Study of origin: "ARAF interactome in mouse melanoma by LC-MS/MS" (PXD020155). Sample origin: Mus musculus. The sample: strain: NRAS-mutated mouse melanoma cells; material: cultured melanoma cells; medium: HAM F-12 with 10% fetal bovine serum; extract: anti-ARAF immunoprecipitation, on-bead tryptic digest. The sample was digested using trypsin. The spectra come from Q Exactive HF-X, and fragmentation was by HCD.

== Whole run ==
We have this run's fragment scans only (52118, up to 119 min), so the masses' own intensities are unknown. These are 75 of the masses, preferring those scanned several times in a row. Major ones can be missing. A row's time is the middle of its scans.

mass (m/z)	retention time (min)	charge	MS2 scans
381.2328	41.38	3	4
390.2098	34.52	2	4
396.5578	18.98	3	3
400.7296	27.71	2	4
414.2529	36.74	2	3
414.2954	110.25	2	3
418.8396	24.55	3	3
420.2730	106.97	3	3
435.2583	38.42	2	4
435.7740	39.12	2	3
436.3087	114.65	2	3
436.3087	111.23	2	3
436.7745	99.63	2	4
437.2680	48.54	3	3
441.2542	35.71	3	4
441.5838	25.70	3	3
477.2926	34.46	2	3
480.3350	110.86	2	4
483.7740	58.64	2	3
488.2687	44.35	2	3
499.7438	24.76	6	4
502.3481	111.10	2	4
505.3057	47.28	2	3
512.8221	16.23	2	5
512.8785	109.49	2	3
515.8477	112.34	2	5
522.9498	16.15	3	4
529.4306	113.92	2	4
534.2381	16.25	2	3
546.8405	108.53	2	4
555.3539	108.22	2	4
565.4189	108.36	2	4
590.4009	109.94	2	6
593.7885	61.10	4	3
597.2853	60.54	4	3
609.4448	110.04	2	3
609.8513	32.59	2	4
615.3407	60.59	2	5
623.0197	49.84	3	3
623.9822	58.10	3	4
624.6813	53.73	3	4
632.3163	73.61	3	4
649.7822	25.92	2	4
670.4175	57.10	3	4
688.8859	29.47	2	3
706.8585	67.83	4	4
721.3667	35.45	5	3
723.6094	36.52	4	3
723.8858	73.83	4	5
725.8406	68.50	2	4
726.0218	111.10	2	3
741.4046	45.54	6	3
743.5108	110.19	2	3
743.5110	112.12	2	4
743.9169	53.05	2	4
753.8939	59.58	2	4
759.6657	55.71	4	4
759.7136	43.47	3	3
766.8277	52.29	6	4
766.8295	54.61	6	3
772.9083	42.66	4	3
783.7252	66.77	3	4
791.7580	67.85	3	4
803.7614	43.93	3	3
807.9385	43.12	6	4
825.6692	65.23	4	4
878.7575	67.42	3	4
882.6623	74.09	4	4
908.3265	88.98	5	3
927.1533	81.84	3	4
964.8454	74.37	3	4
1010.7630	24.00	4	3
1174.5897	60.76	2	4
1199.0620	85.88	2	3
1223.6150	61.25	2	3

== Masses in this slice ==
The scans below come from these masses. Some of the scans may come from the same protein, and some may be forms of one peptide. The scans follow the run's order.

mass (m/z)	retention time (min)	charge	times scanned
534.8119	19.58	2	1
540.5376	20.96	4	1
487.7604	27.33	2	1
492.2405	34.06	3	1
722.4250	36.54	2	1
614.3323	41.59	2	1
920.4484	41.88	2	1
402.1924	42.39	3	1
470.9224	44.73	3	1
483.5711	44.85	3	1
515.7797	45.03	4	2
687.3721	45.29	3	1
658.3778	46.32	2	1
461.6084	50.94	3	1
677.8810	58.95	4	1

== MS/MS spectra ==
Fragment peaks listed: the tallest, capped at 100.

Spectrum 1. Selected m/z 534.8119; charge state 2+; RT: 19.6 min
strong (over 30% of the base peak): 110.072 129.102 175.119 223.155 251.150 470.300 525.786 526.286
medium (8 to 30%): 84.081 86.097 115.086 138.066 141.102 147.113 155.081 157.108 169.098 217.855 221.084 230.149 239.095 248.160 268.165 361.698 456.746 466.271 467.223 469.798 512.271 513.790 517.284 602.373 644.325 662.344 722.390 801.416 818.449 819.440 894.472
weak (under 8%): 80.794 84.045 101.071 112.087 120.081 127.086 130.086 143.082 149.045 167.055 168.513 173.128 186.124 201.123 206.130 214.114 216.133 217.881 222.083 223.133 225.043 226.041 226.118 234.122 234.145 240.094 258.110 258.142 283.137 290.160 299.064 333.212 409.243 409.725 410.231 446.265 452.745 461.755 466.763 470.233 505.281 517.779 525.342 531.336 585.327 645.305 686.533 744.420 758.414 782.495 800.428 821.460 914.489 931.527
Peak identities: 147.113 y1 +K | 248.160 y2 +T | 201.123 b2 +VT | 470.300 b4 +IR | 585.327 b5 +D | 722.390 b6 +H | 361.698 b6^2 | 821.460 b7 +V | 461.755 b8^2 +T | 129.102 y1-H2O | 130.086 y1-NH3 | 230.149 y2-H2O | 466.271 y4-H2O | 452.745 b8-H2O^2 | 173.128 a2 | 526.286 precursor-NH3^2 | 84.081 immonium K-NH3 | 86.097 immonium L/I | 110.072 immonium H | 112.087 immonium R-NH3
Putative IDs:
* VTIRDHVTK - 98%
Protein: Centrosomal protein of 170 kDa (Cep170, Q6A065)

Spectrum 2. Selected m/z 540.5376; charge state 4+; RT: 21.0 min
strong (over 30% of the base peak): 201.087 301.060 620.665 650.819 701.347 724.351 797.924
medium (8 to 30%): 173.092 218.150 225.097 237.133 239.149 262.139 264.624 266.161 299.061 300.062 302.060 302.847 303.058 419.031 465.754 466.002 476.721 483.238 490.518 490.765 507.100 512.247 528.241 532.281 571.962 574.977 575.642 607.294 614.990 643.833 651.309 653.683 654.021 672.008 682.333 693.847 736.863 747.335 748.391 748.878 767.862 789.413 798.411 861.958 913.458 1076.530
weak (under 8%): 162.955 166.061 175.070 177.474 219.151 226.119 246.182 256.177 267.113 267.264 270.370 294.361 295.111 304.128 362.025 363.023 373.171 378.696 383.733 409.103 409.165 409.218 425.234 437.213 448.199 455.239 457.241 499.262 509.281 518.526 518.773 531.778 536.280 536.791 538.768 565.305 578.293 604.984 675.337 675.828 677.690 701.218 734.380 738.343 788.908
Peak identities: 262.139 y2 +DK | 532.281 y4 +RN | 748.391 y12^2 | 499.262 y12^3 | 797.924 y13^2 +V | 861.958 y14^2 +K | 574.977 y14^3 | 620.665 y15^3 +H | 653.683 y16^3 +V | 490.518 y16^4 | 201.087 b2 +AE | 437.213 b4 +VH | 565.305 b5 +K | 693.847 b12^2 | 378.696 y6-NH3^2 | 788.908 y13-H2O^2 | 789.413 y13-NH3^2 | 748.878 b13-H2O^2 | 173.092 a2 | 409.218 a4 | 536.280 precursor-NH3^4 | 490.765 y16^4+i | 654.021 y16^3+i
Putative IDs:
* AEVHKVPRPENEQLRNDK - 90%
Protein: Protein LSM14 homolog A (Lsm14a, Q8K2F8)

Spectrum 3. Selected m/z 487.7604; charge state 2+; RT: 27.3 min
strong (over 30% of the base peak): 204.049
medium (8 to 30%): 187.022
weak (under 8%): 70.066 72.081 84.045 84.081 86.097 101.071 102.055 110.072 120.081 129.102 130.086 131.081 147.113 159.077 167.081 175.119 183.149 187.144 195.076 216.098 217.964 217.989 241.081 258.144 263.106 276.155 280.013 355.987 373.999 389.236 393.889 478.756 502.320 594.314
Peak identities: 147.113 y1 +K | 276.155 y2 +E | 389.236 y3 +L | 502.320 y4 +L | 129.102 y1-H2O | 130.086 y1-NH3 | 258.144 y2-H2O | 241.081 b2-NH3 | 101.071 a1 | 478.756 precursor-H2O^2 | 84.045 immonium E-H2O | 84.081 immonium K-NH3 | 86.097 immonium L/I | 102.055 immonium E
Putative IDs:
* QESQLLEK - 90%
Protein: Centrosomal protein of 170 kDa (Cep170, Q6A065)

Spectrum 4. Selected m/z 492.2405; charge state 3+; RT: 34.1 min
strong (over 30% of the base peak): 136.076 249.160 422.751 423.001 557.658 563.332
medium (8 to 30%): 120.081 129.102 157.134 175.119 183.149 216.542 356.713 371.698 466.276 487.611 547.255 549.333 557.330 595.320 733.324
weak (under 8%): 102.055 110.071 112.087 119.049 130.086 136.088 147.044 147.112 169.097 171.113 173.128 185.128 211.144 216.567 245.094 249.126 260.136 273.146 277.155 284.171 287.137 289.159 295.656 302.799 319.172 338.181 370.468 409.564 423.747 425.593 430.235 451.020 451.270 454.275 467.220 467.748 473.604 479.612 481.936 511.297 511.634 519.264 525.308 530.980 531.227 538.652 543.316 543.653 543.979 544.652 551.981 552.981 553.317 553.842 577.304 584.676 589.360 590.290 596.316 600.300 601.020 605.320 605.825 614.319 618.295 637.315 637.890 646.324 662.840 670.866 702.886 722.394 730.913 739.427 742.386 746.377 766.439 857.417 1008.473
Peak identities: 147.112 y1 +K | 466.276 y3 +YR | 595.320 y4 +E | 742.386 y5 +F | 371.698 y5^2 | 857.417 y6 +D | 547.255 b5 | 618.295 b6 +A | 733.324 b7 +D | 129.102 y1-H2O | 130.086 y1-NH3 | 577.304 y4-H2O | 289.159 y4-H2O^2 | 600.300 b6-H2O | 519.264 a5 | 102.055 immonium E | 112.087 immonium R-NH3 | 120.081 immonium F | 136.076 immonium Y
Putative IDs:
* GGREFADFEYRK - 99%
Protein: Protein LSM14 homolog A (Lsm14a, Q8K2F8)

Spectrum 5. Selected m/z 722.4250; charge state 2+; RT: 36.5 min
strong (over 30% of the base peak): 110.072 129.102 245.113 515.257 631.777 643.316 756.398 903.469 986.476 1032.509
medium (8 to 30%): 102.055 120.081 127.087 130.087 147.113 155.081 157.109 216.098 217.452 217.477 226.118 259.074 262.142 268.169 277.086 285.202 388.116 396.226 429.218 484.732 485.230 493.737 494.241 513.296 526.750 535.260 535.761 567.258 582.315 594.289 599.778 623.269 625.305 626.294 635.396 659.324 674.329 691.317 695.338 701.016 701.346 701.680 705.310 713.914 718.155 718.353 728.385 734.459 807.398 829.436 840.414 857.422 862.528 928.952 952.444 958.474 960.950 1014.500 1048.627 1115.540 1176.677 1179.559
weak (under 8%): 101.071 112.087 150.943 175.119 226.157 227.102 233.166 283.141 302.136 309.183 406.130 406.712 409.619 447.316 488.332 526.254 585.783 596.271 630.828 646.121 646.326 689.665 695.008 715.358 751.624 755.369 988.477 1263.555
Peak identities: 147.113 y1 +K | 488.332 y4 +GRK | 635.396 y5 +F | 734.459 y6 +V | 862.528 y7 +Q | 1048.627 y9 +SV | 1176.677 y10 +Q | 155.081 b2 +GP | 268.169 b3 +L | 396.226 b4 +Q | 582.315 b6 +SV | 129.102 y1-H2O | 130.087 y1-NH3 | 127.087 a2 | 713.914 precursor-NH3^2 | 101.071 immonium Q | 112.087 immonium R-NH3 | 120.081 immonium F
Putative IDs:
* GPLQSVQVFGRKK - 90%
Protein: Small ribosomal subunit protein uS9 (Rps16, P14131)
Probably co-isolated: RKPMSQEEM(ox)EFIQRGGPE (3+), giving 245.113 y2 | 285.202 b2 | 302.136 y3 | 513.296 b4 | 515.257 y5 | 643.316 y6 | 728.385 b6 | 756.398 y7 | 903.469 y8 | 986.476 b8 | 1032.509 y9

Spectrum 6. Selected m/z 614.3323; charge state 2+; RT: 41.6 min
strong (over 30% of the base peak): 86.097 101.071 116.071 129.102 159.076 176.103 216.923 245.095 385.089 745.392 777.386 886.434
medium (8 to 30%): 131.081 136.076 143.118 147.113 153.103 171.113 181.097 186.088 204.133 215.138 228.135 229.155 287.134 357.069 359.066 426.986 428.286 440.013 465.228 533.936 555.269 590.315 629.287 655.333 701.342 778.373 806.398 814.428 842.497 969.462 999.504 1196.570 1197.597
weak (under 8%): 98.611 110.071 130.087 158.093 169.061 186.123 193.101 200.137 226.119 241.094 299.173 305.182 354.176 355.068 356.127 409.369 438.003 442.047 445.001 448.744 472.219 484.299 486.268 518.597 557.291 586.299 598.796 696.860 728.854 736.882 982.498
Peak identities: 116.071 y1 +P | 229.155 y2 +L | 171.113 b2 +AV | 299.173 b3 +Q | 629.287 b6 +SNE | 886.434 b8 +KE | 999.504 b9 +I | 153.103 b2-H2O | 982.498 b9-NH3 | 143.118 a2 | 86.097 immonium L/I | 101.071 immonium Q
Putative IDs:
* AVQSNEKEILP - 99%
Protein: Zinc finger BED domain-containing protein 6 (Zbed6, D2EAC2)
Probably co-isolated: TGQPM(ox)INLYTDRETGK (3+), giving 147.113 y1 | 159.076 b2 | 204.133 y2 | 287.134 b3 | 305.182 y3 | 806.398 y7 | 969.462 y8

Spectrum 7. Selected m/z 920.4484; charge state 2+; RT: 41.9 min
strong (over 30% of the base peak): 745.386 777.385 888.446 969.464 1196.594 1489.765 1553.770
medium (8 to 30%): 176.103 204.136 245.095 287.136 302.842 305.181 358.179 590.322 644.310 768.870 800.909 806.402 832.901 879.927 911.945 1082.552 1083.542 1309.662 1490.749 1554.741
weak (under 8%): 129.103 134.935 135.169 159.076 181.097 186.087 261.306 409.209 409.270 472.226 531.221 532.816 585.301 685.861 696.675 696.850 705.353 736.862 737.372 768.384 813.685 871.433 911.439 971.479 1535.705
Peak identities: 204.136 y2 +GK | 305.181 y3 +T | 590.322 y5 +RE | 705.353 y6 +D | 806.402 y7 +T | 969.464 y8 +Y | 1082.552 y9 +L | 1196.594 y10 +N | 1309.662 y11 +I | 1553.770 y13 +PM(ox) | 777.385 y13^2 | 159.076 b2 +TG | 287.136 b3 +Q | 531.221 b5 +PM(ox) | 644.310 b6 +I | 871.433 b8 +NL | 1535.705 b13 | 129.103 y1-H2O | 1489.765 y13-CH4SO | 745.386 y13-CH4SO^2 | 768.384 y13-H2O^2 | 768.870 y13-NH3^2 | 832.901 y14-NH3^2 | 888.446 precursor-CH4SO^2 | 911.439 precursor-H2O^2 | 911.945 precursor-NH3^2 | 186.087 int(GQ) | 245.095 int(PM(ox)) | 358.179 int(PM(ox)I) | 472.226 int(PM(ox)IN)
Putative IDs:
* TGQPM(ox)INLYTDRETGK - 99%
Protein: RNA-binding protein FUS (Fus, P56959)

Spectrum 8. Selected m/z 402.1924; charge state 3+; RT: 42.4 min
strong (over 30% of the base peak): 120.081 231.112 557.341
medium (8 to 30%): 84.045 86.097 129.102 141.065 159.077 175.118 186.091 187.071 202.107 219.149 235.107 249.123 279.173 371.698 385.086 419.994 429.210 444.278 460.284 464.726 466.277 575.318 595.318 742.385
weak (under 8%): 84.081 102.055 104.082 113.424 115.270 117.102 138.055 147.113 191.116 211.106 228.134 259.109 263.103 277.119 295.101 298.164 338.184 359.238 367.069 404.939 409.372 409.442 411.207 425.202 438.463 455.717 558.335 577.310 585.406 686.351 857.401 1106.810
Relative to scan 4, this peptide measures about 270.14 Da lighter. The peaks in common include scan 4's y1, y3, y4, y5, y5^2 and y6.
Peak identities: 147.113 y1 +K | 466.277 y3 +YR | 595.318 y4 +E | 298.164 y4^2 | 742.385 y5 +F | 371.698 y5^2 | 857.401 y6 +D | 429.210 y6^2 | 464.726 y7^2 +A | 277.119 b2 +EF | 129.102 y1-H2O | 577.310 y4-H2O | 455.717 y7-H2O^2 | 259.109 b2-H2O | 102.055 a1 | 249.123 a2 | 84.045 immonium E-H2O | 84.081 immonium K-NH3 | 120.081 immonium F
Putative IDs:
* EFADFEYRK - 99%
Protein: Protein LSM14 homolog A (Lsm14a, Q8K2F8)

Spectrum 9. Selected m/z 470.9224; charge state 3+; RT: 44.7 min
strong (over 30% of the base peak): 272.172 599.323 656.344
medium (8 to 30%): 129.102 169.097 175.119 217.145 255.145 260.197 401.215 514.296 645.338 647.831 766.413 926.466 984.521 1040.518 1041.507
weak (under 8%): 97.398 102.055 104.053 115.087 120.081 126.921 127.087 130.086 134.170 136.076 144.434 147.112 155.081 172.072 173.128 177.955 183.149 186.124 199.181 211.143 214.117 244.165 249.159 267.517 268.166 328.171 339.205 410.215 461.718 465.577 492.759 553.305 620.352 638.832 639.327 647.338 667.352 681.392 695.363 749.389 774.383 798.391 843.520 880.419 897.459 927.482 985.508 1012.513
Peak identities: 175.119 y1 +R | 272.172 y2 +P | 401.215 y3 +E | 514.296 y4 +I | 645.338 y5 +M | 774.383 y6 +E | 984.521 y8 +PL | 492.759 y8^2 | 599.323 y10^2 +GR | 656.344 y11^2 +N | 214.117 b2 +VN | 766.413 b7 | 897.459 b8 +M | 255.145 y2-NH3 | 647.338 y11-H2O^2 | 647.831 y11-NH3^2 | 410.215 b4-NH3 | 620.352 b6-NH3 | 749.389 b7-NH3 | 880.419 b8-NH3 | 186.124 a2 | 172.072 int(NG) | 183.149 int(PL-CO) | 211.143 int(PL) | 328.171 int(NGR) | 102.055 immonium E | 104.053 immonium M
Putative IDs:
* VNGRPLEMIEPR - 99%
Protein: Small ribosomal subunit protein uS9 (Rps16, P14131)

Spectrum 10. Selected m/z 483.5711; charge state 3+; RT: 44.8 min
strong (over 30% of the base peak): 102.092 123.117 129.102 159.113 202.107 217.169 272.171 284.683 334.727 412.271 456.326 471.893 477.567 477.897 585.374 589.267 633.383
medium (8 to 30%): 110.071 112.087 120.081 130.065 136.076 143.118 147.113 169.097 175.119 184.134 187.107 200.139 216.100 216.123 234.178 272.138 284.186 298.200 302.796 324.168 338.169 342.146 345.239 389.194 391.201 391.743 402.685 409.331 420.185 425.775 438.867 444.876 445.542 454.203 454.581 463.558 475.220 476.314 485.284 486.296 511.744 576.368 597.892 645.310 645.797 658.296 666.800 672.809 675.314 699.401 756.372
Peak identities: -
Putative IDs: no reliable match

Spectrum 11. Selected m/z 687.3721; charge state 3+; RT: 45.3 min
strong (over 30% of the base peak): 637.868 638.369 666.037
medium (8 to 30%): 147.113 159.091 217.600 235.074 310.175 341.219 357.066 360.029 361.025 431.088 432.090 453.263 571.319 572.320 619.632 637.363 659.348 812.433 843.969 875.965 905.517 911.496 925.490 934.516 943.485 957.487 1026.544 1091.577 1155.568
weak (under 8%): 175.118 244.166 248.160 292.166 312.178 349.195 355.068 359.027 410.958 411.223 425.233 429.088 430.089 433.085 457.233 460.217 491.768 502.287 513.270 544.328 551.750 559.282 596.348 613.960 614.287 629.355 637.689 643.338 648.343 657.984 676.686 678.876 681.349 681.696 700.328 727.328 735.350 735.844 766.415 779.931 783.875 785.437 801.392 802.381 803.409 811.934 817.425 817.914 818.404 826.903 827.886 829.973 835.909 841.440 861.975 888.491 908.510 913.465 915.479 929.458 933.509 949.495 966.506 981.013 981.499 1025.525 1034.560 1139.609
Relative to scan 9, this peptide measures about 649.35 Da heavier. Recurring here: scan 9's b7. Moved by the same mass, divided by the ion's charge: that scan's y8^2 to 817.425 (y13^2 here), y11^2 to 981.013 (y16^2 here).
Peak identities: 147.113 y1 +K | 310.175 y2 +Y | 905.517 y7 | 453.263 y7^2 | 1034.560 y8 +E | 817.425 y13^2 | 981.013 y16^2 +NGR | 766.415 b7 | 913.465 b8 +M(ox) | 457.233 b8^2 | 1026.544 b9 +I | 1155.568 b10 +E | 811.934 b14^2 | 875.965 b15^2 +Q | 957.487 b16^2 +Y | 292.166 y2-H2O | 888.491 y7-NH3 | 785.437 y13-CH4SO^2 | 915.479 y15-NH3^2 | 1091.577 b10-CH4SO | 666.037 precursor-CH4SO^3 | 681.696 precursor-NH3^3 | 812.433 b14^2+i
Putative IDs:
* VNGRPLEM(ox)IEPRTLQYK - 99%
Protein: Small ribosomal subunit protein uS9 (Rps16, P14131)

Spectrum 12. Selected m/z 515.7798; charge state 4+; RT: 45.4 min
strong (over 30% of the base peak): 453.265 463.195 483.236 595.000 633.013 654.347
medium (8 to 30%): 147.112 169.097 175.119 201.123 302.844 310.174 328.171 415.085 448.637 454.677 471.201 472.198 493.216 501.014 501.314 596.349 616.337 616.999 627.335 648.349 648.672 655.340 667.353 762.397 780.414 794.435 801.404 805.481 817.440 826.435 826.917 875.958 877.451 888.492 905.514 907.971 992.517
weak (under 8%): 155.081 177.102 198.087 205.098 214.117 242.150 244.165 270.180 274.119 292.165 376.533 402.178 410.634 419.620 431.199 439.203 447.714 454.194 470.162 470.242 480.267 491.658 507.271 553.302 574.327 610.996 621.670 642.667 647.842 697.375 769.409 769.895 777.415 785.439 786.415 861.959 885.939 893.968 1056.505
Same neutral mass as scan 11, at another charge and at about the same time. Recurring here: that scan's b15^2, y1, y2, y7, y7^2 and y13^2.
Peak identities: 147.112 y1 +K | 310.174 y2 +Y | 905.514 y7 | 453.265 y7^2 | 574.327 y9^2 +IE | 647.842 y10^2 +M(ox) | 817.440 y13^2 +PLE | 616.337 y15^3 +GR | 654.347 y16^3 +N | 214.117 b2 +VN | 470.242 b12^3 | 875.958 b15^2 +TLQ | 292.165 y2-H2O | 888.492 y7-NH3 | 507.271 b5-NH3 | 328.171 int(NGR) | 596.349 int(PRTLQ)
Putative IDs:
* VNGRPLEM(ox)IEPRTLQYK - 99%
Protein: Small ribosomal subunit protein uS9 (Rps16, P14131)

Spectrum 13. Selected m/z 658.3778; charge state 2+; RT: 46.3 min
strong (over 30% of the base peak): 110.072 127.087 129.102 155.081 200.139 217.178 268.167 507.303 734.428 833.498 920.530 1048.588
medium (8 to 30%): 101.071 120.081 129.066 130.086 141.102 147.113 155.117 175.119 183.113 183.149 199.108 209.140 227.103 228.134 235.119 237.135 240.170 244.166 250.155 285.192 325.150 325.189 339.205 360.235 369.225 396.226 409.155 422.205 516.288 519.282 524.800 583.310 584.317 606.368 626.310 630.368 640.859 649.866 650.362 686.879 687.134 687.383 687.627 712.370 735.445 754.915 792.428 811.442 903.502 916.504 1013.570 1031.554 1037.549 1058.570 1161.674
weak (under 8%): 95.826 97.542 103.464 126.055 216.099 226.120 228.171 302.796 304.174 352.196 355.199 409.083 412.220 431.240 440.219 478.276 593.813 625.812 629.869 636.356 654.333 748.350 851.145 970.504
Compared with scan 5, the neutral mass is about 128.09 Da lighter. The peaks in common include scan 5's b2, b3, b4 and y1. Shifted by that mass: scan 5's y4 to 360.235 (y3 here), y5 to 507.303 (y4 here), y6 to 606.368 (y5 here), y7 to 734.428 (y6 here), y9 to 920.530 (y8 here).
Peak identities: 147.113 y1 +K | 360.235 y3 +GR | 507.303 y4 +F | 606.368 y5 +V | 734.428 y6 +Q | 833.498 y7 +V | 920.530 y8 +S | 1048.588 y9 +Q | 524.800 y9^2 | 1161.674 y10 +L | 629.869 y11^2 +P | 155.081 b2 +GP | 268.167 b3 +L | 396.226 b4 +Q | 129.102 y1-H2O | 130.086 y1-NH3 | 903.502 y8-NH3 | 1031.554 y9-NH3 | 516.288 y9-NH3^2 | 250.155 b3-H2O | 792.428 b8-NH3 | 127.087 a2 | 240.170 a3 | 649.866 precursor-NH3^2 | 200.139 int(VQ-CO) | 216.099 int(QS) | 228.134 int(VQ) | 339.205 int(PLQ) | 101.071 immonium Q | 120.081 immonium F | 630.368 y11^2+i | 650.362 precursor-NH3^2+i
Putative IDs:
* GPLQSVQVFGRK - 99%
Protein: Small ribosomal subunit protein uS9 (Rps16, P14131)

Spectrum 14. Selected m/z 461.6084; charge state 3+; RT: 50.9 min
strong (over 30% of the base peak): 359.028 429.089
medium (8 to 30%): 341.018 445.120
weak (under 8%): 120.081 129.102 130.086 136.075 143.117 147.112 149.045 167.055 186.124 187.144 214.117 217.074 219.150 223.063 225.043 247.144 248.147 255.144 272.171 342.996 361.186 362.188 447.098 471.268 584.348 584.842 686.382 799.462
Peak identities: 272.171 y2 +PR | 471.268 y4 +AQ | 584.348 y5 +L | 584.842 y10^2 | 686.382 b6 | 799.462 b7 +L | 255.144 y2-NH3 | 187.144 a2
Putative IDs:
* TISRIDLLAQPR - 90%
Protein: Centrosomal protein of 170 kDa (Cep170, Q6A065)

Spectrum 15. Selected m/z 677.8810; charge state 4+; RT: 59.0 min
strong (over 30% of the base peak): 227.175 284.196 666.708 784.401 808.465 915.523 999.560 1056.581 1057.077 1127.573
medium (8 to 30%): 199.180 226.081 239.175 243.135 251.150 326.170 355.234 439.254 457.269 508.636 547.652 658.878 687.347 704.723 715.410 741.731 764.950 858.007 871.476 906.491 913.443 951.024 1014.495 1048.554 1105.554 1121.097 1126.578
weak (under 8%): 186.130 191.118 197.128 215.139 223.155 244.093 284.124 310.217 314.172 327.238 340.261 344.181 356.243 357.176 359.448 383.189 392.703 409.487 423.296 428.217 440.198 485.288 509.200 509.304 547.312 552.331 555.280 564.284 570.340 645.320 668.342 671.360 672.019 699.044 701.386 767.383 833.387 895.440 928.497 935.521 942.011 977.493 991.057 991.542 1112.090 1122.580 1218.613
Peak identities: 658.878 y12^2 | 715.410 y13^2 +I | 764.950 y14^2 +V | 858.007 y16^2 +VS | 915.523 y17^2 +D | 951.024 y18^2 +A | 999.560 y19^2 +P | 666.708 y19^3 | 1056.581 y20^2 +N | 704.723 y20^3 | 1121.097 y21^2 +E | 284.196 b3 +AIV | 355.234 b4 +A | 808.465 b8 | 906.491 y17-H2O^2 | 942.011 y18-H2O^2 | 991.057 y19-NH3^2 | 1112.090 y21-H2O^2 | 977.493 b10-NH3 | 327.238 a4 | 215.139 int(IE-CO) | 226.081 int(EN-H2O) | 243.135 int(IE) | 244.093 int(EN) | 284.124 int(PAD) | 314.172 int(AIE) | 357.176 int(IEN) | 428.217 int(AIEN) | 1057.077 y20^2+i
Putative IDs:
* AIVAIENPADVSVISSRNTGQRAVLK - 90%
Protein: Small ribosomal subunit protein uS2 (Rpsa, P14206)

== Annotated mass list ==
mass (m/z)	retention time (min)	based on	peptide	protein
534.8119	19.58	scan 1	VTIRDHVTK	Cep170
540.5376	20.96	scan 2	AEVHKVPRPENEQLRNDK	Lsm14a
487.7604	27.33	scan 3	QESQLLEK	Cep170
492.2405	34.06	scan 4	GGREFADFEYRK	Lsm14a
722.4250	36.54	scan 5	GPLQSVQVFGRKK	Rps16
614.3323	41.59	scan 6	AVQSNEKEILP	Zbed6
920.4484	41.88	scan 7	TGQPM(ox)INLYTDRETGK	Fus
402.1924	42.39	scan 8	EFADFEYRK	Lsm14a
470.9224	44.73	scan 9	VNGRPLEMIEPR	Rps16
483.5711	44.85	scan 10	unlabelled	-
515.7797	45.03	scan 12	VNGRPLEM(ox)IEPRTLQYK	Rps16
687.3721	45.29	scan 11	VNGRPLEM(ox)IEPRTLQYK	Rps16
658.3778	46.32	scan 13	GPLQSVQVFGRK	Rps16
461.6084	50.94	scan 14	TISRIDLLAQPR	Cep170
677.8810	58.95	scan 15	AIVAIENPADVSVISSRNTGQRAVLK	Rpsa

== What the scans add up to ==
- Scans 1, 3 and 14: 3 peptides of Centrosomal protein of 170 kDa (Cep170, Q6A065). These scans cover residues 291-299, 775-782 and 1133-1144 of its 1588 residues.
- Scans 2, 4 and 8: 3 peptides of Protein LSM14 homolog A (Lsm14a, Q8K2F8). These scans cover residues 239-256 and 445-456 of its 462 residues.
- Scans 5, 9, 11, 12 and 13: 4 peptides of Small ribosomal subunit protein uS9 (Rps16, P14131). These scans cover residues 5-17 and 34-50 of its 146 residues.